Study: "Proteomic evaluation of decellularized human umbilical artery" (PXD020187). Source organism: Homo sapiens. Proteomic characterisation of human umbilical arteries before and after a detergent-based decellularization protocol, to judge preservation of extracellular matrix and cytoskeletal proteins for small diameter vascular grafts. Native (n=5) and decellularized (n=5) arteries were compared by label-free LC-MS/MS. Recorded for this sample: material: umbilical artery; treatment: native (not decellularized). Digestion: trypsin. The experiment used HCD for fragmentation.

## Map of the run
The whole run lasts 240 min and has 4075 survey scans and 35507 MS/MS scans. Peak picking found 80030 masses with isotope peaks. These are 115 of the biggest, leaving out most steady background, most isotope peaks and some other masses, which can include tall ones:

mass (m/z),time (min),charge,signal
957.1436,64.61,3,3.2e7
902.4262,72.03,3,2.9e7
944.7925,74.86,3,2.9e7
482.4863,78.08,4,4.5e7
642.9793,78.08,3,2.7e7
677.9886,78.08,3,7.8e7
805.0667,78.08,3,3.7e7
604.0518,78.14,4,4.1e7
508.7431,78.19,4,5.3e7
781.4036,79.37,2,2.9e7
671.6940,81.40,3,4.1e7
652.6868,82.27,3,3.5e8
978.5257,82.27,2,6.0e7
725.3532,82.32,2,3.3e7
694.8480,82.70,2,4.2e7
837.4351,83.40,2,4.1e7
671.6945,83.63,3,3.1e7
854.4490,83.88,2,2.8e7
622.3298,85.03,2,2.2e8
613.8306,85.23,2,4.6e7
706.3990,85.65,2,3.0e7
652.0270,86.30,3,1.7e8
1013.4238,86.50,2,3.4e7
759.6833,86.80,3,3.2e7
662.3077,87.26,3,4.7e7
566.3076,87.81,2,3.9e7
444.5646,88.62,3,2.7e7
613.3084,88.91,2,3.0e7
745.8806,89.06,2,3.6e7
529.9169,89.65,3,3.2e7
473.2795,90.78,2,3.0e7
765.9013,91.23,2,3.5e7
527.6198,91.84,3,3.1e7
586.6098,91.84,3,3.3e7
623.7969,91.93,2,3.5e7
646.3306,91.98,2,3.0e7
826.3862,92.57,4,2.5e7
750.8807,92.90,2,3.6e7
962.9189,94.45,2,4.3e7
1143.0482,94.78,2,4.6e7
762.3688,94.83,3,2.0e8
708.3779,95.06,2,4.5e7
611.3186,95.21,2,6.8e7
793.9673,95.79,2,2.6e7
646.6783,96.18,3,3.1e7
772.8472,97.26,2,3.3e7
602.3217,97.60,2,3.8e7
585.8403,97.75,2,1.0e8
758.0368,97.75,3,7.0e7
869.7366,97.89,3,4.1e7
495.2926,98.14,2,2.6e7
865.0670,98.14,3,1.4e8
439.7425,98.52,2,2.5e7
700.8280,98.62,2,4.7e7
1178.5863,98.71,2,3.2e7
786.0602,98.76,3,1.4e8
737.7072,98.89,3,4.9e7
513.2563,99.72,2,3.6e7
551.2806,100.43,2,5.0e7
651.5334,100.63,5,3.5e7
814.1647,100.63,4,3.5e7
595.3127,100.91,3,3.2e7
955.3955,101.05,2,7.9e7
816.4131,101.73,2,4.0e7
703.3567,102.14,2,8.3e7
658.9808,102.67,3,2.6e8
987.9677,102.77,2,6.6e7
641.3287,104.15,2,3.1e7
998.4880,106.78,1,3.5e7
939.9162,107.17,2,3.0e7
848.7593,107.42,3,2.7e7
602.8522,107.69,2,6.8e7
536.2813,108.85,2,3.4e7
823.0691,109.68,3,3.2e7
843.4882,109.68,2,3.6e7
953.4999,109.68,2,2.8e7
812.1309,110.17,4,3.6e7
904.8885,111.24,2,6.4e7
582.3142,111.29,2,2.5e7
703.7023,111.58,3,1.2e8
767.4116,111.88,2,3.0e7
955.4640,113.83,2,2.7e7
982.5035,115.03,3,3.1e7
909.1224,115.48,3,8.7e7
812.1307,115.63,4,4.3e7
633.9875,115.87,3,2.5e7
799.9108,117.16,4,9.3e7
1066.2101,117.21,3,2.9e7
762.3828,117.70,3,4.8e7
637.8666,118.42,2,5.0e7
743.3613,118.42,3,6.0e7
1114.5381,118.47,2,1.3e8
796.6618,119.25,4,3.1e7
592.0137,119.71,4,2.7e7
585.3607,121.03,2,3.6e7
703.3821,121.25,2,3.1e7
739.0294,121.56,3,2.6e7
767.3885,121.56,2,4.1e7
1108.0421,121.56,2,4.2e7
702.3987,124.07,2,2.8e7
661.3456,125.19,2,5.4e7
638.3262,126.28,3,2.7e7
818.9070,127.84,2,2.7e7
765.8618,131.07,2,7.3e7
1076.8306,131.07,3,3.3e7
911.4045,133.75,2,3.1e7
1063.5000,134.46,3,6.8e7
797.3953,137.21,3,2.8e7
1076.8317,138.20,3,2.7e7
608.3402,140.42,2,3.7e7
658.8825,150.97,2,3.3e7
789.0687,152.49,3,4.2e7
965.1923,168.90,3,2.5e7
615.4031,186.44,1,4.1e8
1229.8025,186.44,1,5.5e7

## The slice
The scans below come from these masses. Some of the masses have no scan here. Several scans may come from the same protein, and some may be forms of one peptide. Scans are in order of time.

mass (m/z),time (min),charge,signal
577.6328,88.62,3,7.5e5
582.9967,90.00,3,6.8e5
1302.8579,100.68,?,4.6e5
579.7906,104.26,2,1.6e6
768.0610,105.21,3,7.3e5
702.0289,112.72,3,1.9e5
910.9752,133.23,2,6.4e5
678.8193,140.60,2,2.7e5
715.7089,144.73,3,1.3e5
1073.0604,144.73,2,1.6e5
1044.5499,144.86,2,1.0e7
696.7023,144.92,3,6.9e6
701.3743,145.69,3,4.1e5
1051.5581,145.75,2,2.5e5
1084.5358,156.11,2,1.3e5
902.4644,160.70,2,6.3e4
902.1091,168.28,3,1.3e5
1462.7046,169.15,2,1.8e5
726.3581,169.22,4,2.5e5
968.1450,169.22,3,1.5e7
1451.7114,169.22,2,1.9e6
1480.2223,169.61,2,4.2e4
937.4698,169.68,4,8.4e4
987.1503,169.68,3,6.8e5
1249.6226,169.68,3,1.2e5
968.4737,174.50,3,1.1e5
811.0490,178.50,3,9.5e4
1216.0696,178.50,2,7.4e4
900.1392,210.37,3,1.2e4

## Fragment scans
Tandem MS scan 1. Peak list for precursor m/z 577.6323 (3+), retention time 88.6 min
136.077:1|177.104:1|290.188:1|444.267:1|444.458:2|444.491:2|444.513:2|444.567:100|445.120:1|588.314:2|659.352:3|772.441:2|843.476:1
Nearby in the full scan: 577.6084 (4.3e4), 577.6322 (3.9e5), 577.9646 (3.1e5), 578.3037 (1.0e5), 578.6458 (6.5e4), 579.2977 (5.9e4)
What each peak is: 659.352 -> y6; 772.441 -> y7; 588.314 -> y5; 290.188 -> a2; 177.104 -> a1; 843.476 -> y8
Call: [Carbamidomethyl]-FLEQQNAALAAEVNR - unlikely
From: Desmin (DES, P17661), if the peptide is right

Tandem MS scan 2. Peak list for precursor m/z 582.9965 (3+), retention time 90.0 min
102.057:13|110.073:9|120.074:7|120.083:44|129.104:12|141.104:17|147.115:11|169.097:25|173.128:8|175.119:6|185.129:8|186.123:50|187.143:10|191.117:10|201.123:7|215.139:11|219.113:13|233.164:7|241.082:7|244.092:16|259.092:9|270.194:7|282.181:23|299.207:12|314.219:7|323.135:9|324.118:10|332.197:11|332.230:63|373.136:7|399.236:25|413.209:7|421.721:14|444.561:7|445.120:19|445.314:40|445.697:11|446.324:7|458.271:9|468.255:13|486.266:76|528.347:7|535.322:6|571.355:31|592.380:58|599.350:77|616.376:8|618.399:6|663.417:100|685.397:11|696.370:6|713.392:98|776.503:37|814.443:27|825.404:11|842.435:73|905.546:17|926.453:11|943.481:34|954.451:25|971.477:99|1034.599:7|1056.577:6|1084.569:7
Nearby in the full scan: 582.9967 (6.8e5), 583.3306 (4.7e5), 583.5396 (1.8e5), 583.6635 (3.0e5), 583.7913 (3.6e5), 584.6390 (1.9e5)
What each peak is: 663.417 -> y5; 971.477 -> b8; 713.392 -> b6; 599.350 -> b5; 486.266 -> b4; 842.435 -> b7; 332.230 -> y2; 592.380 -> y4; 120.083 -> imm(F); 445.314 -> y3; 776.503 -> y6; 943.481 -> a8; 571.355 -> a5; 814.443 -> a7; 399.236 -> b3; 954.451 -> b8-17; 905.546 -> y7; 244.092 -> internal NE; 421.721 -> b7^2; 468.255 -> b4-18; 219.113 -> internal AF; 299.207 -> internal LK[Carbamidomethyl]; 147.115 -> y1; 332.197 -> internal IAF; 825.404 -> b7-17; 685.397 -> a6; 191.117 -> b3-18^2; 458.271 -> a4; 259.092 -> internal EE; 173.128 -> internal SL-28; 185.129 -> internal IA; 201.123 -> internal SL; 314.219 -> y2-18; 413.209 -> b7-17^2; 270.194 -> b2; 241.082 -> internal EE-18; 1034.599 -> y8; 1084.569 -> b9; 373.136 -> internal NEE; 696.370 -> b6-17
Call: RIESLNEEIAFLK[Carbamidomethyl]K - likely; or RIESLNEEIAFLKK[Carbamidomethyl] - unlikely
These differ only in where the modification sits.
From: Desmin (DES, P17661)

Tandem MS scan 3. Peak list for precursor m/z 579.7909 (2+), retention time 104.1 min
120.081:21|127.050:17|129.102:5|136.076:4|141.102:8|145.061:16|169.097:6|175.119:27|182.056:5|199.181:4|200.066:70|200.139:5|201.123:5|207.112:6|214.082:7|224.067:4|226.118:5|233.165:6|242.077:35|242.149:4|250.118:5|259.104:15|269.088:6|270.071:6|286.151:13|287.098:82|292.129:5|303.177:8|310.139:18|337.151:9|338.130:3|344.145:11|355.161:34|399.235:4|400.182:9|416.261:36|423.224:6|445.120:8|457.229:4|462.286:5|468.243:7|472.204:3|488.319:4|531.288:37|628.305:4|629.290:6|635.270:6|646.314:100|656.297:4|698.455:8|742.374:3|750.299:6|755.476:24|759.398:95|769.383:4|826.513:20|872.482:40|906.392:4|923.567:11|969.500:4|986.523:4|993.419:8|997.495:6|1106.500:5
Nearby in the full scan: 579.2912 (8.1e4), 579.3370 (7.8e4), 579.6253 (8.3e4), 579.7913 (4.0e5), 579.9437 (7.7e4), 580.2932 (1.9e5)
What each peak is: 646.314 -> y5; 759.398 -> y6; 287.098 -> b2; 872.482 -> y7; 531.288 -> y4; 416.261 -> y3; 175.119 -> y1; 145.061 -> a1; 259.104 -> a2; 286.151 -> y2-17; 344.145 -> internal LDD; 400.182 -> b3; 303.177 -> y2; 629.290 -> y5-17; 270.071 -> b2-17; 269.088 -> b2-18; 457.229 -> internal LLDD; 969.500 -> y8-17; 242.149 -> internal LQ; 399.235 -> y3-17; 986.523 -> y8; 742.374 -> y6-17; 472.204 -> internal DDLQ
Call: [Carbamidomethyl]-DNLLDDLQR - probable
From: Desmin (DES, P17661)

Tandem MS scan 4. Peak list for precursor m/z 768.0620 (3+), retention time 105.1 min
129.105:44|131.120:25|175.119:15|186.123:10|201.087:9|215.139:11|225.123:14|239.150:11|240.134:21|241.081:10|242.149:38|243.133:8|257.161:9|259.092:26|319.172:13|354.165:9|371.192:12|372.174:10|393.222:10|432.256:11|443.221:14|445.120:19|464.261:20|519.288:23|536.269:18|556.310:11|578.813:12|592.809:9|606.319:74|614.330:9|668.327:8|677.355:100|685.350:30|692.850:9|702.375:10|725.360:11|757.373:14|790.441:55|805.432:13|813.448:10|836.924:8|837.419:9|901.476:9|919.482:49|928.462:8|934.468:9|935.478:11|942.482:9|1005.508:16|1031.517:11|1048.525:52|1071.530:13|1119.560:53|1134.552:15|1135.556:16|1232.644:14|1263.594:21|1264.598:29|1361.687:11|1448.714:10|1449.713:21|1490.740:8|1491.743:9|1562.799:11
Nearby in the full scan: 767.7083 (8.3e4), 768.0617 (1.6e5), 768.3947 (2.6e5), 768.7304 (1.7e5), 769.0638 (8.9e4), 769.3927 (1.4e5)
What each peak is: 242.149 -> b2; 1264.598 -> y11 13C; 1263.594 -> y11; 464.261 -> y4; 1135.556 -> y10 13C; 1005.508 -> y9; 1134.552 -> y10; 175.119 -> y1; 225.123 -> b2-17; 805.432 -> y7; 371.192 -> b3; 935.478 -> y8 13C; 1448.714 -> y12; 393.222 -> y3; 934.468 -> y8; 354.165 -> b3-17; 837.419 -> y14-17^2 13C; 836.924 -> y14-17^2
Call: LQEEIQLK[Carbamidomethyl]EEAENNLAAFR - probable
From: Desmin (DES, P17661)

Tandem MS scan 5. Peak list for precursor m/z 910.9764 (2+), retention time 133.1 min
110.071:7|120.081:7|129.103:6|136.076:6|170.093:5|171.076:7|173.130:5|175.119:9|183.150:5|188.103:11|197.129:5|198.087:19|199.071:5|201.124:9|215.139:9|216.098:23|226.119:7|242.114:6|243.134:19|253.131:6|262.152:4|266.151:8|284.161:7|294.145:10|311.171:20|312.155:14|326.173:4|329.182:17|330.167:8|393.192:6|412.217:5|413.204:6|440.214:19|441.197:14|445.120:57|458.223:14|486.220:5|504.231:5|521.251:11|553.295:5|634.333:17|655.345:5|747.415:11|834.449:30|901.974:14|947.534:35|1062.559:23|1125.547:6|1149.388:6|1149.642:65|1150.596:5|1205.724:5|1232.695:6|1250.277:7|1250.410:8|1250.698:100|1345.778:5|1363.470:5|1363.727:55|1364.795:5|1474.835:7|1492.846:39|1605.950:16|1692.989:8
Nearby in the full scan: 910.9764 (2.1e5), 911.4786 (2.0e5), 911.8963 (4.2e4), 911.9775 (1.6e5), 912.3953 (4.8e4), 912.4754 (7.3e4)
What each peak is: 1363.727 -> y12; 947.534 -> y8; 834.449 -> y7; 1062.559 -> y9; 216.098 -> b2; 311.171 -> b3-18; 243.134 -> internal LE; 198.087 -> b2-18; 440.214 -> b4-18; 329.182 -> b3; 634.333 -> y5; 901.974 -> prec-18^2; 312.155 -> b3-17; 458.223 -> b4; 441.197 -> b4-17; 747.415 -> y6; 521.251 -> y4; 188.103 -> a2; 215.139 -> internal LT; 175.119 -> y1; 201.124 -> internal SL; 330.167 -> internal SLE; 393.192 -> y3; 199.071 -> b2-17; 553.295 -> b5-18; 197.129 -> internal LT-18; 173.130 -> internal SL-28; 262.152 -> y2
Call: QSLELTSDLSILQMSR - confident
From: Sarcolemmal membrane-associated protein (SLMAP, Q14BN4)

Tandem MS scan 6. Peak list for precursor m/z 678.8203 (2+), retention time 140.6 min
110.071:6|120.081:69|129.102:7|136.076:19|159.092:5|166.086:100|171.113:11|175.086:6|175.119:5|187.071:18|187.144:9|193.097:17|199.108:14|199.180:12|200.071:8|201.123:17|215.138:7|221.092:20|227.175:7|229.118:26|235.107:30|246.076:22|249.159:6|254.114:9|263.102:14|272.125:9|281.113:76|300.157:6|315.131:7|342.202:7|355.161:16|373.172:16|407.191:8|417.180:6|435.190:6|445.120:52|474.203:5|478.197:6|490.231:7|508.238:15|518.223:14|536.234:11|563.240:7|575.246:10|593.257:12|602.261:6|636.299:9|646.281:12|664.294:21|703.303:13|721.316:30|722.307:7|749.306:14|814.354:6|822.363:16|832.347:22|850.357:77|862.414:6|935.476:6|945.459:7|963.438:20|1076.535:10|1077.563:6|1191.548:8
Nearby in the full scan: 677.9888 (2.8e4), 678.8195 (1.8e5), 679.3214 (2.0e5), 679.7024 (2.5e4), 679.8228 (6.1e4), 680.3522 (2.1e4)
What each peak is: 166.086 -> y1; 850.357 -> b9; 281.113 -> y2; 120.081 -> imm(F); 721.316 -> b8; 229.118 -> internal LD; 832.347 -> b9-18; 664.294 -> b7; 963.438 -> b10; 221.092 -> internal YG; 136.076 -> imm(Y); 187.071 -> internal GE; 201.123 -> internal LD-28; 193.097 -> internal YG-28; 355.161 -> b4-18; 373.172 -> b4; 822.363 -> a9; 508.238 -> a5; 199.108 -> b2; 263.102 -> y2-18; 518.223 -> b5-18; 703.303 -> b8-18; 199.180 -> internal LL-28; 593.257 -> b6; 646.281 -> b7-18; 536.234 -> b5; 171.113 -> a2; 1076.535 -> b11; 575.246 -> b6-18; 254.114 -> internal PSS-18; 636.299 -> a7; 272.125 -> internal PSS; 1191.548 -> b12; 227.175 -> internal LL; 315.131 -> internal GAGE; 342.202 -> internal LLD; 435.190 -> internal PSSY; 300.157 -> internal GEL
Call: TPSSYGAGELLDF - confident
From: Desmin (DES, P17661)

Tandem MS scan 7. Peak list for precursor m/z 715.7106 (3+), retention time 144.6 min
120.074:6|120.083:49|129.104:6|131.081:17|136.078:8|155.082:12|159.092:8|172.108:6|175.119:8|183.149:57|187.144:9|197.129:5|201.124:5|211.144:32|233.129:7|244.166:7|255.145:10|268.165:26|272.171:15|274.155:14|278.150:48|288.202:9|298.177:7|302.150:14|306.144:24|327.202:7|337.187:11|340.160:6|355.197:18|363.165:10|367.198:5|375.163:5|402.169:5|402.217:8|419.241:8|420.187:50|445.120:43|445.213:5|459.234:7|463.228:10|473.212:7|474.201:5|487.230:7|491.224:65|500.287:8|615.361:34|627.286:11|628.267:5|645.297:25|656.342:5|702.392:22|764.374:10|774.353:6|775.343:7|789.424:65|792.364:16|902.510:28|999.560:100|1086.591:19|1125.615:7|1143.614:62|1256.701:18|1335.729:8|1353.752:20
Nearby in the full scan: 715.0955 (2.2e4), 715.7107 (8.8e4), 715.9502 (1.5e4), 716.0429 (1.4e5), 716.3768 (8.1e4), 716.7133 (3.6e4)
What each peak is: 999.560 -> y9; 491.224 -> b5; 789.424 -> y7; 1143.614 -> y11; 183.149 -> internal PL-28; 420.187 -> b4; 120.083 -> imm(F); 278.150 -> a2; 615.361 -> y5; 211.144 -> internal PL; 902.510 -> y8; 268.165 -> internal PLG; 645.297 -> b7; 306.144 -> b2; 702.392 -> y6; 1353.752 -> y13; 1086.591 -> y10; 1256.701 -> y12; 355.197 -> internal PLGS; 131.081 -> a1; 792.364 -> b8; 272.171 -> y2; 302.150 -> internal PGF; 155.082 -> internal PG; 627.286 -> b7-18; 363.165 -> b3; 463.228 -> a5; 764.374 -> a8; 255.145 -> y2-17; 500.287 -> y9^2; 175.119 -> y1; 419.241 -> y3; 1335.729 -> y13-18; 402.217 -> y3-17; 473.212 -> b5-18; 298.177 -> internal SPL; 774.353 -> b8-18; 197.129 -> internal PV; 201.124 -> internal LS
Call: [Carbamidomethyl]-TFGGAPGFPLGSPLSSPVFPR - possible
From: Desmin (DES, P17661), if the peptide is right

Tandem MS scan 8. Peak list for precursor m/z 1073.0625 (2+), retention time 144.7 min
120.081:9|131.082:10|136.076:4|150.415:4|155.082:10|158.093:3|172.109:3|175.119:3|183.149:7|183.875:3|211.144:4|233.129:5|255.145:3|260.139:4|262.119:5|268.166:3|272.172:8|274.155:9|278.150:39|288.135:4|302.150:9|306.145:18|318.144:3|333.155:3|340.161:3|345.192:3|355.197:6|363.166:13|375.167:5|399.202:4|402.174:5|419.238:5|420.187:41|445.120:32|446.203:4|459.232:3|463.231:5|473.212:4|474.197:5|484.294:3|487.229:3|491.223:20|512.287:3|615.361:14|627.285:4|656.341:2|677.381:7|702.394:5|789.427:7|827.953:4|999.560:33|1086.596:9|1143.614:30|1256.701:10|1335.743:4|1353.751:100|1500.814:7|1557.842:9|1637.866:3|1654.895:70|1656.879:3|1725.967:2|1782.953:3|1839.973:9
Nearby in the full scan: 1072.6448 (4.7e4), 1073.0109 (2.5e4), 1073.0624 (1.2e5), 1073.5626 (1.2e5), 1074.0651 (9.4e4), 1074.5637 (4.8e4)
What each peak is: 1353.751 -> y13; 1654.895 -> y16; 420.187 -> b4; 278.150 -> a2; 999.560 -> y9; 1143.614 -> y11; 491.223 -> b5; 306.145 -> b2; 615.361 -> y5; 363.166 -> b3; 131.082 -> a1; 1256.701 -> y12; 155.082 -> internal PG; 1839.973 -> y19; 302.150 -> internal PGF; 120.081 -> imm(F); 1086.596 -> y10; 1557.842 -> y15; 272.172 -> y2; 789.427 -> y7; 677.381 -> y13^2; 1500.814 -> y14; 183.149 -> internal PL-28; 355.197 -> internal PLGS; 702.394 -> y6; 262.119 -> internal FGG; 463.231 -> a5; 402.174 -> b4-18; 419.238 -> y3; 1335.743 -> y13-18; 473.212 -> b5-18; 399.202 -> internal PGFP; 827.953 -> y16^2; 627.285 -> b7-18; 288.135 -> b2-18; 211.144 -> internal PL; 158.093 -> y1-17; 512.287 -> internal PGFPL; 175.119 -> y1; 1637.866 -> y16-17; 255.145 -> y2-17; 268.166 -> internal PLG; 1782.953 -> y18; 333.155 -> internal FGGA
Call: [Carbamidomethyl]-TFGGAPGFPLGSPLSSPVFPR - likely
From: Desmin (DES, P17661), if the peptide is right

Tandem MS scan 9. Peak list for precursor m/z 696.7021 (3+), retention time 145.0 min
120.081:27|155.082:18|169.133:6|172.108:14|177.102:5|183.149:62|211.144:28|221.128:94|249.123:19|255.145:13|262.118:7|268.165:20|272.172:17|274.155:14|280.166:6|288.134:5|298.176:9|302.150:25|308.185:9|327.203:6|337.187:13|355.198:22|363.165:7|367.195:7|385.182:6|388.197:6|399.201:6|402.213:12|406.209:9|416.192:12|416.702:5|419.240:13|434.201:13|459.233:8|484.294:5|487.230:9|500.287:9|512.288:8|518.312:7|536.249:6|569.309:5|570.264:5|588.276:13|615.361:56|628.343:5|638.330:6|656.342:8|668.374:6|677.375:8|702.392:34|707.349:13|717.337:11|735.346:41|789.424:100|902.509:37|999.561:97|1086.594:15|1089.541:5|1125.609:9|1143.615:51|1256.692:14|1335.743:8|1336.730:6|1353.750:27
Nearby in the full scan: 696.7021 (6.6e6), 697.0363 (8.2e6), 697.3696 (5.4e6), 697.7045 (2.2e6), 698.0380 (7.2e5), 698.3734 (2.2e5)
What each peak is: 789.424 -> y7; 999.561 -> y9; 221.128 -> a2; 183.149 -> internal PL-28; 615.361 -> y5; 1143.615 -> y11; 735.346 -> b8; 902.509 -> y8; 702.392 -> y6; 211.144 -> internal PL; 1353.750 -> y13; 120.081 -> imm(F); 302.150 -> internal PGF; 355.198 -> internal PLGS; 268.165 -> internal PLG; 249.123 -> b2; 155.082 -> internal PG; 272.172 -> y2; 1086.594 -> y10; 1256.692 -> y12; 588.276 -> b7; 707.349 -> a8; 419.240 -> y3; 434.201 -> b5; 255.145 -> y2-17; 402.213 -> y3-17; 416.192 -> b5-18; 717.337 -> b8-18; 298.176 -> internal SPL; 1125.609 -> y11-18; 500.287 -> y9^2; 406.209 -> a5; 308.185 -> y5^2; 1335.743 -> y13-18; 512.288 -> internal PGFPL; 677.375 -> y13^2; 363.165 -> b4; 262.118 -> internal FGG; 518.312 -> y4; 399.201 -> internal PGFP; 280.166 -> internal SPL-18; 668.374 -> y13-18^2; 1336.730 -> y13-17; 288.134 -> b3-18; 570.264 -> b7-18; 569.309 -> internal PGFPLG; 1089.541 -> b12
Call: TFGGAPGFPLGSPLSSPVFPR - confident
From: Desmin (DES, P17661)

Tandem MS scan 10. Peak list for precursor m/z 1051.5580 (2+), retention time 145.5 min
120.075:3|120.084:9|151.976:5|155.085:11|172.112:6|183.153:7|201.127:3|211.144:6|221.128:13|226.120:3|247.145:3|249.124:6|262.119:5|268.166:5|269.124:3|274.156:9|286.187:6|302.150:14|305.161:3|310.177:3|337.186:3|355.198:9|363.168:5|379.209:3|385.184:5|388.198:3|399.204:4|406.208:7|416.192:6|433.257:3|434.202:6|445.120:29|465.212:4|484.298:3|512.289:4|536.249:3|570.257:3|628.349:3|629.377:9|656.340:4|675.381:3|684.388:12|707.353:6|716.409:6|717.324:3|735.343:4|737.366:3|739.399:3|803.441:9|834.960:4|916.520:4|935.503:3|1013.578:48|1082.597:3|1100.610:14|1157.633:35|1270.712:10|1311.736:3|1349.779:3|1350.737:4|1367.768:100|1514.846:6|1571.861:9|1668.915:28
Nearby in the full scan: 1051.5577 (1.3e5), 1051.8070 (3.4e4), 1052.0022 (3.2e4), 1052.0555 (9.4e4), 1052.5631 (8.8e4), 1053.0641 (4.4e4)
Relative to scan 9, this peptide measures about 14.02 Da heavier. Shared peaks include scan 9's b2, b4, b5 and b8. Shifted by that mass: that scan's y2 to 286.187, y3 to 433.257, y5 to 629.377, y6 to 716.409, y7 to 803.441.
What each peak is: 1367.768 -> y13; 1013.578 -> y9; 1157.633 -> y11; 1668.915 -> y16; 302.150 -> internal PGF; 1100.610 -> y10; 221.128 -> a2; 684.388 -> y13^2; 1270.712 -> y12; 629.377 -> y5; 803.441 -> y7; 355.198 -> internal PLGS; 1571.861 -> y15; 406.208 -> a5; 249.124 -> b2; 1514.846 -> y14; 434.202 -> b5; 716.409 -> y6; 211.144 -> internal PL; 286.187 -> y2; 416.192 -> b5-18; 707.353 -> a8; 363.168 -> b4; 268.166 -> internal PLG; 262.119 -> internal FGG; 834.960 -> y16^2; 1350.737 -> y13-17; 735.343 -> b8; 399.204 -> internal PGFP; 512.289 -> internal PGFPL; 916.520 -> y8; 226.120 -> internal GAP; 247.145 -> internal VF; 1082.597 -> y10-18; 675.381 -> y13-18^2; 433.257 -> y3
Call: TFGGAPGFPLGSPLSSPVFPR[Methyl] - probable
From: Desmin (DES, P17661)

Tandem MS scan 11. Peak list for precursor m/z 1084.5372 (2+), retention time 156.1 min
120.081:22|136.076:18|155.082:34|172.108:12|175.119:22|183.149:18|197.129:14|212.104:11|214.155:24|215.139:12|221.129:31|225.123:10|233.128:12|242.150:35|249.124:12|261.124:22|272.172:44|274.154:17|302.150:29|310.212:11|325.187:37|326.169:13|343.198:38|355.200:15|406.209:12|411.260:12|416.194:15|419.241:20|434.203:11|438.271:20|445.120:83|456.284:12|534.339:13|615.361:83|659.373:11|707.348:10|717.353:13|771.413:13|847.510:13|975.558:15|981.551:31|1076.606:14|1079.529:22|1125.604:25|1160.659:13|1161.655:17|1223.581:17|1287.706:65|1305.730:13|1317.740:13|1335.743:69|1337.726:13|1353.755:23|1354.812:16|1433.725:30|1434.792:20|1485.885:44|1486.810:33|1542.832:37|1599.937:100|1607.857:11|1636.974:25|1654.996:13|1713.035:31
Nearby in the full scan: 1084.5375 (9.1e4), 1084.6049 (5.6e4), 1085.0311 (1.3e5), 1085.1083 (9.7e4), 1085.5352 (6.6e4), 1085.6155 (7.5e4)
Against scan 9, this peptide measures about 79.98 Da heavier. Recurring here: scan 9's b2, b5, y2, y3 and y5. Shifted by that mass: that scan's y9 to 1079.529, y11 to 1223.581, y13 to 1433.725.
What each peak is: 615.361 -> y5; 1335.743 -> y13-98; 272.172 -> y2; 221.129 -> a2; 981.551 -> y9-98; 1433.725 -> y13; 302.150 -> internal PGF; 1125.604 -> y11-98; 120.081 -> imm(F); 1079.529 -> y9; 175.119 -> y1; 419.241 -> y3; 1223.581 -> y11; 416.194 -> b5-18; 355.200 -> internal PLGS; 771.413 -> y7-98; 406.209 -> a5; 249.124 -> b2; 434.203 -> b5
Call: TFGGAPGFPLGSPLSS[Phospho]PVFPR - probable; or TFGGAPGFPLGSPLS[Phospho]SPVFPR - unlikely
These differ only in where the modification sits.
From: Desmin (DES, P17661)

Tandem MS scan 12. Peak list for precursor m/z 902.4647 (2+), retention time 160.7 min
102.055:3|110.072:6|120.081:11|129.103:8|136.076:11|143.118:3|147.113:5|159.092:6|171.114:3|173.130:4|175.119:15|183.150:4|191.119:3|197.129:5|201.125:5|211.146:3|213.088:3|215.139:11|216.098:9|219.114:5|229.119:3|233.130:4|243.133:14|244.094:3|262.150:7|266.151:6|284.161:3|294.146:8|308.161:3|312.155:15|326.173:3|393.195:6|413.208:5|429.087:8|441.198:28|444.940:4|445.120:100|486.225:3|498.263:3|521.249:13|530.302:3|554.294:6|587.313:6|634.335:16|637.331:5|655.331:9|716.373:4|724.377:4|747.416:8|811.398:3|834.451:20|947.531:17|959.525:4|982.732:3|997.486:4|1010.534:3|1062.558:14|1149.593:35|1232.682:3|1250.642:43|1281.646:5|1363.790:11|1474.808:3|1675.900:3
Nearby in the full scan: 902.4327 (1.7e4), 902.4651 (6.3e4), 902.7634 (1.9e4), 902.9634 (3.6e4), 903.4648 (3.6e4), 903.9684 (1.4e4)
Against scan 5, this peptide measures about 17.02 Da lighter. Shared peaks include that scan's y2, y3, y4, y5, y6, y7, y8 and y9. Moved by the same mass: that scan's b3 to 312.155, b4 to 441.198.
What each peak is: 1250.642 -> y11; 1149.593 -> y10; 441.198 -> b4; 834.451 -> y7; 947.531 -> y8; 634.335 -> y5; 175.119 -> y1; 312.155 -> b3; 243.133 -> internal LE; 1062.558 -> y9; 521.249 -> y4; 215.139 -> internal LT; 655.331 -> b6; 294.146 -> b3-18; 747.416 -> y6; 262.150 -> y2; 393.195 -> y3; 201.125 -> internal SL; 197.129 -> internal LT-18; 173.130 -> internal SL-28; 102.055 -> imm(E); 284.161 -> a3; 229.119 -> internal DL
Call: [Gln->pyro-Glu]-QSLELTSDLSILQMSR - confident
From: Sarcolemmal membrane-associated protein (SLMAP, Q14BN4)

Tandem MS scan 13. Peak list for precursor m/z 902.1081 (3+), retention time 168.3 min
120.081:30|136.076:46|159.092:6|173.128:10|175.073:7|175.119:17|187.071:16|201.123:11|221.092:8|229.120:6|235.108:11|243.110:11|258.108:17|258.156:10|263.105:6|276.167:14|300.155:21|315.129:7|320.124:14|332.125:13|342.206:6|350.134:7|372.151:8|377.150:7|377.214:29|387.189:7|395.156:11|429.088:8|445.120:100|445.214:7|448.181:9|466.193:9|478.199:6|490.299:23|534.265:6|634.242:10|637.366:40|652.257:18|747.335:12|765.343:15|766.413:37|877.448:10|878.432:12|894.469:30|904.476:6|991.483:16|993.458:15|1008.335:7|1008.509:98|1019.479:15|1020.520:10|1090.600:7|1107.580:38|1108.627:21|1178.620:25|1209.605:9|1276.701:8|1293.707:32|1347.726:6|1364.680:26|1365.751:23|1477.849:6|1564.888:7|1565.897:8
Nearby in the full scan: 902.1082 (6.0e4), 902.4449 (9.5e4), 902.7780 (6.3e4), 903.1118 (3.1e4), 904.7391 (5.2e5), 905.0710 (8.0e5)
What each peak is: 1008.509 -> y8; 136.076 -> imm(Y); 637.366 -> y5; 1107.580 -> y9; 766.413 -> y6; 894.469 -> y7; 120.081 -> imm(F); 377.214 -> y3; 1364.680 -> y12; 1178.620 -> y10; 490.299 -> y4; 300.155 -> internal GEL; 652.257 -> b7; 258.108 -> internal QE; 175.119 -> y1; 991.483 -> y8-17; 187.071 -> internal GE; 765.343 -> b8; 993.458 -> b10; 320.124 -> b3-18; 276.167 -> y2; 332.125 -> internal DFS-18; 878.432 -> b9; 747.335 -> b8-18; 243.110 -> internal NQ; 201.123 -> internal SL; 395.156 -> b4; 235.108 -> internal FS; 258.156 -> y2-18; 877.448 -> y7-17; 173.128 -> internal SL-28; 634.242 -> b7-18; 448.181 -> b5-18; 466.193 -> b5; 221.092 -> internal YG; 372.151 -> internal NQE; 350.134 -> internal DFS; 377.150 -> b4-18; 387.189 -> internal SLAD; 315.129 -> internal GAGE; 175.073 -> b2; 229.120 -> internal LD; 263.105 -> internal DF; 342.206 -> internal LLD
Call: SSYGAGELLDFSLADAVNQEFLTTR - confident
From: Desmin (DES, P17661)

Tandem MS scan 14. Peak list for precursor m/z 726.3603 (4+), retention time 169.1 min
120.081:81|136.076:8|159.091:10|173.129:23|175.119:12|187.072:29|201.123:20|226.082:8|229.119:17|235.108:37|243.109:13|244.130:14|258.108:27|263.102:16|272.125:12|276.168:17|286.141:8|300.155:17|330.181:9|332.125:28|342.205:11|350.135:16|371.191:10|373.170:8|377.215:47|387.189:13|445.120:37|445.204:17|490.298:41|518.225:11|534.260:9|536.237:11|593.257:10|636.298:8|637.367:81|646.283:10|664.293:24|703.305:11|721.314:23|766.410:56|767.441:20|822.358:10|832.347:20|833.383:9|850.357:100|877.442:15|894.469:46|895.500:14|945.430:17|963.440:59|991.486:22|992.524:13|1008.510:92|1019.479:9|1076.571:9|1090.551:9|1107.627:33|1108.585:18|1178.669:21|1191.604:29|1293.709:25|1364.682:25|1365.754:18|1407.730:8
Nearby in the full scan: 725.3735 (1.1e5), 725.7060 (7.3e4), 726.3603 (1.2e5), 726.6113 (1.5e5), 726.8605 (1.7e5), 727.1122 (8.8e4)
Against scan 13, the neutral mass is about 198.11 Da heavier. Recurring here: that scan's y2, y3, y4, y5, y6, y7, y8 and y12. Shifted by that mass: that scan's b4 to 593.257 (b6 here), b5 to 664.293 (b7 here), b7 to 850.357 (b9 here), b8 to 963.440 (b10 here).
What each peak is: 850.357 -> b9; 1008.510 -> y8; 637.367 -> y5; 120.081 -> imm(F); 963.440 -> b10; 766.410 -> y6; 377.215 -> y3; 894.469 -> y7; 490.298 -> y4; 235.108 -> internal FS; 187.072 -> internal GE; 332.125 -> internal DFS-18; 258.108 -> internal QE; 1364.682 -> y12; 664.293 -> b7; 173.129 -> internal SL-28; 721.314 -> b8; 991.486 -> y8-17; 832.347 -> b9-18; 201.123 -> internal SL; 945.430 -> b10-18; 229.119 -> internal LD; 300.155 -> internal GEL; 276.168 -> y2; 350.135 -> internal DFS; 263.102 -> internal DF; 877.442 -> y7-17; 243.109 -> internal NQ; 387.189 -> internal SLAD; 272.125 -> internal PSS; 175.119 -> y1; 342.205 -> internal LLD; 703.305 -> b8-18; 518.225 -> b5-18; 536.237 -> b5; 646.283 -> b7-18; 822.358 -> a9; 371.191 -> internal AGEL; 593.257 -> b6; 1090.551 -> y9-17; 373.170 -> b4; 136.076 -> imm(Y); 636.298 -> a7; 286.141 -> b3
Call: TPSSYGAGELLDFSLADAVNQEFLTTR - confident
From: Desmin (DES, P17661)

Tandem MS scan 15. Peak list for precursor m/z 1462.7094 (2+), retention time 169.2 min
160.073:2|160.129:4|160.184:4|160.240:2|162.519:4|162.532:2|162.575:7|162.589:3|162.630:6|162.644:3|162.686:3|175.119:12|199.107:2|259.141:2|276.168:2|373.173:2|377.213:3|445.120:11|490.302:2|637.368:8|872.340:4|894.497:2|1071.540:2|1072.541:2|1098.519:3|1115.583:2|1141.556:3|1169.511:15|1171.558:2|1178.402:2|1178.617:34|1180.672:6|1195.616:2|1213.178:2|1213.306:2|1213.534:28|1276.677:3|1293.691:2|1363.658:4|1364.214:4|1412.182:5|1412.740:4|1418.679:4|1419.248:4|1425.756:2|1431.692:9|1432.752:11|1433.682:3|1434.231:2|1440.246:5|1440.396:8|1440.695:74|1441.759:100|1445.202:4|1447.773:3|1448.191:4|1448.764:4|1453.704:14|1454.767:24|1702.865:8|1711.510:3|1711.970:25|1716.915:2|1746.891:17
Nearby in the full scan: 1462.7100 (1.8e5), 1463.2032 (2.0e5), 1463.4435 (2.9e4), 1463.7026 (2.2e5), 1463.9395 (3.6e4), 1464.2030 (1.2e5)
What each peak is: 1178.617 -> y10; 1213.534 -> b12; 1453.704 -> prec-18^2; 175.119 -> y1; 637.368 -> y5; 1412.182 -> y26^2; 872.340 -> b9; 1363.658 -> y25^2; 1098.519 -> b11; 377.213 -> y3; 276.168 -> y2; 259.141 -> y2-17; 490.302 -> y4; 199.107 -> b2; 373.173 -> b4
Call: TPSSYGAGELLDFSLADAVNQEFLTTR and a sodium ion in place of a proton (+21.982 Da), position not fixed by the fragments - possible
From: Desmin (DES, P17661), if the peptide is right

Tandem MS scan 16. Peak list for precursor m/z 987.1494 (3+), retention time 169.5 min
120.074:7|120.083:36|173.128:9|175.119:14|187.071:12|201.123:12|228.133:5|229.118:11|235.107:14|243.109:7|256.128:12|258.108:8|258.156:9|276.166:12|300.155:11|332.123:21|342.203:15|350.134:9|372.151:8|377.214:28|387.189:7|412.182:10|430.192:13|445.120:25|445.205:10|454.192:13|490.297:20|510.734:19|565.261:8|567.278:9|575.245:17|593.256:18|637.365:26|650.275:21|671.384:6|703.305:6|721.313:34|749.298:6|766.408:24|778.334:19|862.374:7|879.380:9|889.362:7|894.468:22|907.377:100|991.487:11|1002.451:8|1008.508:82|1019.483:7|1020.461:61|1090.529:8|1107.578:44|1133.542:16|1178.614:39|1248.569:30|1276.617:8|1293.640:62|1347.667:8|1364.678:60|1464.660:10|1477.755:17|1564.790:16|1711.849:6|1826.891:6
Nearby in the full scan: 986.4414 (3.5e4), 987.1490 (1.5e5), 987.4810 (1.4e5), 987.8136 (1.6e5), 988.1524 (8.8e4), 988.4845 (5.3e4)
Compared with scan 14, this peptide measures about 57.01 Da heavier. Recurring here: that scan's y2, y3, y4, y5, y6, y7, y8 and y12. Shifted by that mass: that scan's b4 to 430.192, b5 to 593.256, b6 to 650.275, b7 to 721.313, b8 to 778.334.
What each peak is: 907.377 -> b9; 1008.508 -> y8; 1293.640 -> y11; 1020.461 -> b10; 1364.678 -> y12; 1107.578 -> y9; 1178.614 -> y10; 721.313 -> b7; 1248.569 -> b12; 377.214 -> y3; 637.365 -> y5; 766.408 -> y6; 894.468 -> y7; 650.275 -> b6; 332.123 -> internal DFS-18; 490.297 -> y4; 778.334 -> b8; 593.256 -> b5; 575.245 -> b5-18; 1477.755 -> y13; 1133.542 -> b11; 1564.790 -> y14; 342.203 -> internal LLD; 235.107 -> internal FS; 175.119 -> y1; 430.192 -> b4; 187.071 -> internal GE; 256.128 -> b2; 276.166 -> y2; 201.123 -> internal SL; 300.155 -> internal GEL; 991.487 -> y8-17; 229.118 -> internal LD; 412.182 -> b4-18; 1464.660 -> b14-18; 879.380 -> a9; 173.128 -> internal SL-28; 258.156 -> y2-18; 350.134 -> internal DFS; 1002.451 -> b10-18; 258.108 -> internal QE; 565.261 -> a5; 372.151 -> internal NQE; 1276.617 -> y11-17; 889.362 -> b9-18; 387.189 -> internal SLAD; 243.109 -> internal NQ; 1826.891 -> y16; 1711.849 -> y15; 703.305 -> b7-18; 228.133 -> a2
Call: [Carbamidomethyl]-TPSSYGAGELLDFSLADAVNQEFLTTR - possible
From: Desmin (DES, P17661), if the peptide is right

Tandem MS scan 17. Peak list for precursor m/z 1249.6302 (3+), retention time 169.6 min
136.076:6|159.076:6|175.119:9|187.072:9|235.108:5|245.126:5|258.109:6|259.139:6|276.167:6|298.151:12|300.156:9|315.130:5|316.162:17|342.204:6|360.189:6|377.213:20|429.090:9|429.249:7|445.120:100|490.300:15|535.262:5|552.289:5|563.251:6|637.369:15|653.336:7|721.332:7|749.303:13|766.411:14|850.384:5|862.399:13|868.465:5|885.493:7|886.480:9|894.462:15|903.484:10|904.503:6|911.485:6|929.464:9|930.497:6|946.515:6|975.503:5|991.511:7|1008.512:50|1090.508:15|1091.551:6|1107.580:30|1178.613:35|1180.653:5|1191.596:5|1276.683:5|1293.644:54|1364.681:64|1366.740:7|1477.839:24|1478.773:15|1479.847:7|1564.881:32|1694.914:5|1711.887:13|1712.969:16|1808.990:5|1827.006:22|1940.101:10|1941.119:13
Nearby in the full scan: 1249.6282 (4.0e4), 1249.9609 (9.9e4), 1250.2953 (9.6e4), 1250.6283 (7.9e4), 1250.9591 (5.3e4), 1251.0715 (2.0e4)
What each peak is: 1364.681 -> y12; 1293.644 -> y11; 1008.512 -> y8; 1178.613 -> y10; 1107.580 -> y9; 377.213 -> y3; 894.462 -> y7; 637.369 -> y5; 490.300 -> y4; 766.411 -> y6; 1711.887 -> y15; 298.151 -> b3-17; 300.156 -> internal GEL; 187.072 -> internal GE; 175.119 -> y1; 258.109 -> internal QE; 159.076 -> b2; 360.189 -> y3-17; 1091.551 -> y19^2; 259.139 -> y2-17; 136.076 -> imm(Y); 276.167 -> y2; 342.204 -> internal LLD; 315.130 -> internal GAGE; 235.108 -> internal FS
Call: ASRLGTTRTPSSYGAGELLDFSLADAVNQEFLTTR via the M+2 peak - probable
From: Desmin (DES, P17661)

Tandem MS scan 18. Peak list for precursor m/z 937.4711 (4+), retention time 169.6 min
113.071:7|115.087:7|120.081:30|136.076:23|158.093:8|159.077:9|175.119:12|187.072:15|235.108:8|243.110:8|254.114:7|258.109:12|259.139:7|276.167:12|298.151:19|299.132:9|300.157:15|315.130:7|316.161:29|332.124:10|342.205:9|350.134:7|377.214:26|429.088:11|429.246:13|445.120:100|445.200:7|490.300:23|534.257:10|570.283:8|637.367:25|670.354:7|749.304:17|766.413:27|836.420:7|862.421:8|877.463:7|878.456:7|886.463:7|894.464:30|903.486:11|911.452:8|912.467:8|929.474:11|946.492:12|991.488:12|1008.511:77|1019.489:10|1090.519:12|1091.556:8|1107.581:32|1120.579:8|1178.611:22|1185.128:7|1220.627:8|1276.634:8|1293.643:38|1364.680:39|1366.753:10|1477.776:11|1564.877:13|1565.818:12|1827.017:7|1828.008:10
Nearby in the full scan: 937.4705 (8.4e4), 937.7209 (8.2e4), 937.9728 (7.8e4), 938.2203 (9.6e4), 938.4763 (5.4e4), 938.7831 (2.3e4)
What each peak is: 1008.511 -> y8; 1364.680 -> y12; 1293.643 -> y11; 1107.581 -> y9; 894.464 -> y7; 120.081 -> imm(F); 766.413 -> y6; 377.214 -> y3; 637.367 -> y5; 136.076 -> imm(Y); 490.300 -> y4; 1178.611 -> y10; 298.151 -> b3-17; 187.072 -> internal GE; 300.157 -> internal GEL; 276.167 -> y2; 175.119 -> y1; 991.488 -> y8-17; 258.109 -> internal QE; 1477.776 -> y13; 332.124 -> internal DFS-18; 159.077 -> b2; 342.205 -> internal LLD; 158.093 -> b3^2; 235.108 -> internal FS; 1091.556 -> y19^2; 243.110 -> internal NQ; 259.139 -> y2-17; 315.130 -> internal GAGE; 670.354 -> b7-17; 350.134 -> internal DFS
Call: ASRLGTTRTPSSYGAGELLDFSLADAVNQEFLTTR via the M+2 peak - probable
From: Desmin (DES, P17661)

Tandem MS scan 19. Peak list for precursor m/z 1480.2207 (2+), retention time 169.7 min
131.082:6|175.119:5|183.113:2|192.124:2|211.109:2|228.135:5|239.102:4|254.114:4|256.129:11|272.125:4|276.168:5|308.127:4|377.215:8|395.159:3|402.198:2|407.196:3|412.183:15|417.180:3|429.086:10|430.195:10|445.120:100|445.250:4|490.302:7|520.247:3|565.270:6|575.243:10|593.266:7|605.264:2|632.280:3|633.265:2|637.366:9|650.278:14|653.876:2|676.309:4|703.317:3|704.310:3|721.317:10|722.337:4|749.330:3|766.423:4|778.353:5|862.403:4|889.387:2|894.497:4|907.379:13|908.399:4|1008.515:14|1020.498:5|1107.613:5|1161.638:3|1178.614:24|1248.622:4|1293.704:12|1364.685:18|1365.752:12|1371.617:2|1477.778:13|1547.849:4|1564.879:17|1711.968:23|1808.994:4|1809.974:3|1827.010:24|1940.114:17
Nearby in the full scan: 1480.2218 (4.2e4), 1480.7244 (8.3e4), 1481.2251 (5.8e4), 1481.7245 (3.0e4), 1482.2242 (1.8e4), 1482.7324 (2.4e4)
Compared with scan 14, the neutral mass is about 57.01 Da heavier. Recurring here: scan 14's y1, y2, y3, y4, y5, y6, y8 and y12. Shifted by that mass: scan 14's b4 to 430.195, b5 to 593.266, b6 to 650.278, b7 to 721.317, b9 to 907.379.
What each peak is: 1178.614 -> y10; 1364.685 -> y12; 412.183 -> b4-18; 650.278 -> b6; 1008.515 -> y8; 907.379 -> b9; 1477.778 -> y13; 256.129 -> b2; 575.243 -> b5-18; 430.195 -> b4; 721.317 -> b7; 637.366 -> y5; 377.215 -> y3; 593.266 -> b5; 490.302 -> y4; 131.082 -> a1; 175.119 -> y1; 228.135 -> a2; 276.168 -> y2; 254.114 -> internal PSS-18; 272.125 -> internal PSS; 766.423 -> y6; 308.127 -> internal SYG; 395.159 -> internal SSYG; 632.280 -> b6-18; 703.317 -> b7-18; 402.198 -> a4
Call: [Carbamidomethyl]-TPSSYGAGELLDFSLADAVNQEFLTTR - likely
From: Desmin (DES, P17661), if the peptide is right

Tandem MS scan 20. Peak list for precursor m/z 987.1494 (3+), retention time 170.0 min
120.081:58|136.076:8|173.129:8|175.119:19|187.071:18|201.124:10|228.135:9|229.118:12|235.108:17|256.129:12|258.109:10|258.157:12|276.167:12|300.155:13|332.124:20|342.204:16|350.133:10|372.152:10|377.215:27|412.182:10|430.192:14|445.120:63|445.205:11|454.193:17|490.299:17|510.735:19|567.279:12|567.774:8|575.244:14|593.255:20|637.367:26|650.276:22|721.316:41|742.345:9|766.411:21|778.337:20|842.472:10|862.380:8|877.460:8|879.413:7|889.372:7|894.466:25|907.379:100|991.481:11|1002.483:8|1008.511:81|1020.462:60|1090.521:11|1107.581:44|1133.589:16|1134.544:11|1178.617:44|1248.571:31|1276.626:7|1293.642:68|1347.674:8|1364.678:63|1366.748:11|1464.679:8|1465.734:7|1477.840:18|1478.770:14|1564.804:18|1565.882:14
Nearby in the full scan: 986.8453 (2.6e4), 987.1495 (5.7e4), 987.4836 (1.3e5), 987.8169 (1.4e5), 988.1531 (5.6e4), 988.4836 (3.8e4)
Relative to scan 14, this peptide measures about 57.01 Da heavier. Recurring here: that scan's y2, y3, y4, y5, y6, y7, y8 and y12. Moved by the same mass: scan 14's b4 to 430.192, b5 to 593.255, b6 to 650.276, b7 to 721.316, b8 to 778.337.
What each peak is: 907.379 -> b9; 1008.511 -> y8; 1293.642 -> y11; 1364.678 -> y12; 1020.462 -> b10; 120.081 -> imm(F); 1107.581 -> y9; 1178.617 -> y10; 721.316 -> b7; 1248.571 -> b12; 377.215 -> y3; 637.367 -> y5; 894.466 -> y7; 650.276 -> b6; 766.411 -> y6; 332.124 -> internal DFS-18; 778.337 -> b8; 593.255 -> b5; 175.119 -> y1; 1564.804 -> y14; 187.071 -> internal GE; 490.299 -> y4; 235.108 -> internal FS; 342.204 -> internal LLD; 575.244 -> b5-18; 430.192 -> b4; 300.155 -> internal GEL; 276.167 -> y2; 256.129 -> b2; 229.118 -> internal LD; 258.157 -> y2-18; 991.481 -> y8-17; 350.133 -> internal DFS; 372.152 -> internal NQE; 201.124 -> internal SL; 412.182 -> b4-18; 258.109 -> internal QE; 228.135 -> a2; 173.129 -> internal SL-28; 136.076 -> imm(Y); 889.372 -> b9-18; 1276.626 -> y11-17
Call: [Carbamidomethyl]-TPSSYGAGELLDFSLADAVNQEFLTTR - likely
From: Desmin (DES, P17661), if the peptide is right

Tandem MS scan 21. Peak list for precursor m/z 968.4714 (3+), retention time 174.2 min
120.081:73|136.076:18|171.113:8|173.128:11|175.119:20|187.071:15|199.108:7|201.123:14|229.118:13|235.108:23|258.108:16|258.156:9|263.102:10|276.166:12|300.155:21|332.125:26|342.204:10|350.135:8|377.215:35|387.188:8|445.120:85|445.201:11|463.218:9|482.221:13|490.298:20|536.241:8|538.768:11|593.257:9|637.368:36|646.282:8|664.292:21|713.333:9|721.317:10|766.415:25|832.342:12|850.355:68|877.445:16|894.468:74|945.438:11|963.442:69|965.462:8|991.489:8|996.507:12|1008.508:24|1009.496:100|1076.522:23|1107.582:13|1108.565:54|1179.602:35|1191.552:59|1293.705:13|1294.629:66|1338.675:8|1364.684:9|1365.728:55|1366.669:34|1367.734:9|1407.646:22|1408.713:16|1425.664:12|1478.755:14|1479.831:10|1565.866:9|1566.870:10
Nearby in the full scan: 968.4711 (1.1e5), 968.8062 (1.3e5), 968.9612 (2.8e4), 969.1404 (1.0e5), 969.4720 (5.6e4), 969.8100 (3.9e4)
Relative to scan 14, this peptide measures about 0.98 Da heavier. Shared peaks include scan 14's b10, y1, y2, y3, y4, y5, y6 and y7. Moved by the same mass: scan 14's y8 to 1009.496.
What each peak is: 1009.496 -> y8; 894.468 -> y7; 120.081 -> imm(F); 963.442 -> b10; 850.355 -> b9; 1294.629 -> y11; 1191.552 -> b12; 1108.565 -> y9; 637.368 -> y5; 1179.602 -> y10; 377.215 -> y3; 332.125 -> internal DFS-18; 766.415 -> y6; 1076.522 -> b11; 235.108 -> internal FS; 1407.646 -> b14-18; 300.155 -> internal GEL; 664.292 -> b7; 175.119 -> y1; 490.298 -> y4; 136.076 -> imm(Y); 877.445 -> y7-17; 258.108 -> internal QE; 187.071 -> internal GE; 1478.755 -> y13; 201.123 -> internal SL; 229.118 -> internal LD; 276.166 -> y2; 832.342 -> b9-18; 1425.664 -> b14; 945.438 -> b10-18; 173.128 -> internal SL-28; 721.317 -> b8; 342.204 -> internal LLD; 263.102 -> internal DF; 593.257 -> b6; 463.218 -> internal LDFS; 258.156 -> y2-18; 387.188 -> internal SLAD; 536.241 -> b5; 646.282 -> b7-18; 171.113 -> a2; 350.135 -> internal DFS; 991.489 -> y8-18; 199.108 -> b2
Call: TPSSYGAGELLDFSLADAVN[Deamidated]QEFLTTR - confident
From: Desmin (DES, P17661)

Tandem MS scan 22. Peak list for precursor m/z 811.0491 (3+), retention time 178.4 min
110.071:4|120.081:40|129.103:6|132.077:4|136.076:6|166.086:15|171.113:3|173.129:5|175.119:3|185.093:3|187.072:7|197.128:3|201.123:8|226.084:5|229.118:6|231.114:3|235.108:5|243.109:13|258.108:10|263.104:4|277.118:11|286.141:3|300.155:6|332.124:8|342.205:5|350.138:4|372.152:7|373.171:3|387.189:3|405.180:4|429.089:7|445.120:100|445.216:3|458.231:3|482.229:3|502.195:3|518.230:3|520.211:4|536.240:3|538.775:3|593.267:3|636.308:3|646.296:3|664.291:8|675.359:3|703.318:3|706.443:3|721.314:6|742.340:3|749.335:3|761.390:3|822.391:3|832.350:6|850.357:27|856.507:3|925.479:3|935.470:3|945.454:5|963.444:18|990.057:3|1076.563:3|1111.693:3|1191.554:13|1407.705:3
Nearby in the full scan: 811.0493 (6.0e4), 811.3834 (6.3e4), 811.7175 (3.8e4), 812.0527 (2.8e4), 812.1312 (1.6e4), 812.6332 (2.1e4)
Compared with scan 14, the neutral mass is about 471.29 Da lighter. Shared peaks include that scan's b3, b4, b5, b6, b7, b8, b9 and b10. Moved by the same mass: that scan's y5 to 166.086 (y1 here).
What each peak is: 120.081 -> imm(F); 850.357 -> b9; 963.444 -> b10; 166.086 -> y1; 1191.554 -> b12; 277.118 -> y2-18; 258.108 -> internal AGE; 332.124 -> internal DFS-18; 664.291 -> b7; 372.152 -> internal NQE; 136.076 -> imm(Y); 721.314 -> b8; 300.155 -> internal GEL; 832.350 -> b9-18; 342.205 -> internal LLD; 520.211 -> y4-17; 350.138 -> internal DFS; 405.180 -> y3-18; 536.240 -> b5; 286.141 -> b3; 171.113 -> a2; 387.189 -> internal SLAD; 593.267 -> b6; 373.171 -> b4; 518.230 -> b5-18; 703.318 -> b8-18; 646.296 -> b7-18; 636.308 -> y5
Call: TPSSYGAGELLDFSLADAVNQEF - confident
From: Desmin (DES, P17661)

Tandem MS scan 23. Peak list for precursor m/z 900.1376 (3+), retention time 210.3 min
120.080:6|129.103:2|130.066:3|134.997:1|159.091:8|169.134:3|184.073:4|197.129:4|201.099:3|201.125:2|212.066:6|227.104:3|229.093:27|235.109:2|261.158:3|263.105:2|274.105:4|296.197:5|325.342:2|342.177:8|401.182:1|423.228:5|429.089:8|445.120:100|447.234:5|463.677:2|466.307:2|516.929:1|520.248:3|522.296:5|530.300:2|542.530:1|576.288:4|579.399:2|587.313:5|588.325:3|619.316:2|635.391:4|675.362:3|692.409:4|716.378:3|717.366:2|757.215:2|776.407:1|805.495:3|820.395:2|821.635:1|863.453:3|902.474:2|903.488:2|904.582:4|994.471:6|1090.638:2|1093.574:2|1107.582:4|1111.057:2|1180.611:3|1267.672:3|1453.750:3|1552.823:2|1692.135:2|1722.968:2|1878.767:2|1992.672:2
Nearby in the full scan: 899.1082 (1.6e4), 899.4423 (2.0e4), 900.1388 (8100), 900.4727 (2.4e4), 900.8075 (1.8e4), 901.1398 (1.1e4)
What each peak is: 229.093 -> b2; 342.177 -> b3; 159.091 -> imm(W); 994.471 -> y8; 212.066 -> b2-17; 522.296 -> internal PEPVV; 296.197 -> internal PVV; 447.234 -> y3; 423.228 -> internal PEPV; 576.288 -> y4; 261.158 -> y2; 863.453 -> b8; 201.099 -> a2; 129.103 -> y1-18; 466.307 -> internal PVVIG; 776.407 -> y6
Call: NNIPEPVVIGIVWSSVMSTVEWNK - probable
From: eIF5-mimic protein 2 (BZW1, Q7L1Q6)

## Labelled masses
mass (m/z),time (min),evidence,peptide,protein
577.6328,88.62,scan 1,[Carbamidomethyl]-FLEQQNAALAAEVNR (only a guess),"DES, if the peptide is right"
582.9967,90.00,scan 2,RIESLNEEIAFLK[Carbamidomethyl]K (site uncertain),DES
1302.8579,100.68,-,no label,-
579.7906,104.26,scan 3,[Carbamidomethyl]-DNLLDDLQR,DES
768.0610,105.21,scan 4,LQEEIQLK[Carbamidomethyl]EEAENNLAAFR,DES
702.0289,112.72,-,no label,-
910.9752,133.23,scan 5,QSLELTSDLSILQMSR,SLMAP
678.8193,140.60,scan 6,TPSSYGAGELLDF,DES
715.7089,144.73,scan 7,[Carbamidomethyl]-TFGGAPGFPLGSPLSSPVFPR (uncertain),"DES, if the peptide is right"
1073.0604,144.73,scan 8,[Carbamidomethyl]-TFGGAPGFPLGSPLSSPVFPR (uncertain),"DES, if the peptide is right"
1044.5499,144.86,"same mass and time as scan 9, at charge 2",TFGGAPGFPLGSPLSSPVFPR,DES
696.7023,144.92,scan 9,TFGGAPGFPLGSPLSSPVFPR,DES
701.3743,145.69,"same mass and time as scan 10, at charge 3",TFGGAPGFPLGSPLSSPVFPR[Methyl],DES
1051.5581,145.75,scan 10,TFGGAPGFPLGSPLSSPVFPR[Methyl],DES
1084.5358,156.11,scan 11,TFGGAPGFPLGSPLSS[Phospho]PVFPR (site uncertain),DES
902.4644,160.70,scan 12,[Gln->pyro-Glu]-QSLELTSDLSILQMSR,SLMAP
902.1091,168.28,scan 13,SSYGAGELLDFSLADAVNQEFLTTR,DES
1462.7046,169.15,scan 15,"TPSSYGAGELLDFSLADAVNQEFLTTR, carrying a sodium ion in place of a proton (+21.982 Da) at an undetermined site (only a guess)","DES, if the peptide is right"
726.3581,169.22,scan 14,TPSSYGAGELLDFSLADAVNQEFLTTR,DES
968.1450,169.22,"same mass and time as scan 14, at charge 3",TPSSYGAGELLDFSLADAVNQEFLTTR,DES
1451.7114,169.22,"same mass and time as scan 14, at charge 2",TPSSYGAGELLDFSLADAVNQEFLTTR,DES
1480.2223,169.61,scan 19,[Carbamidomethyl]-TPSSYGAGELLDFSLADAVNQEFLTTR (uncertain),"DES, if the peptide is right"
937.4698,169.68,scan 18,ASRLGTTRTPSSYGAGELLDFSLADAVNQEFLTTR via the M+2 peak,DES
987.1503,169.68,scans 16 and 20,[Carbamidomethyl]-TPSSYGAGELLDFSLADAVNQEFLTTR (uncertain),"DES, if the peptide is right"
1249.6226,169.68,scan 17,ASRLGTTRTPSSYGAGELLDFSLADAVNQEFLTTR via the M+2 peak,DES
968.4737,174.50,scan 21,TPSSYGAGELLDFSLADAVN[Deamidated]QEFLTTR,DES
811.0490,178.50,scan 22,TPSSYGAGELLDFSLADAVNQEF,DES
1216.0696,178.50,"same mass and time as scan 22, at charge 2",TPSSYGAGELLDFSLADAVNQEF,DES
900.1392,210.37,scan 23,NNIPEPVVIGIVWSSVMSTVEWNK,BZW1

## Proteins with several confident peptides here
- Scans 2, 3, 4, 6, 9, 10, 11, 13, 14, 17, 18, 21 and 22: 9 peptides of Desmin (DES, P17661). These scans cover residues 17-37, 71-105, 181-189, 194-212 and 228-241 of its 470 residues. Scans 1, 7, 8, 15, 16, 19 and 20 may belong here too.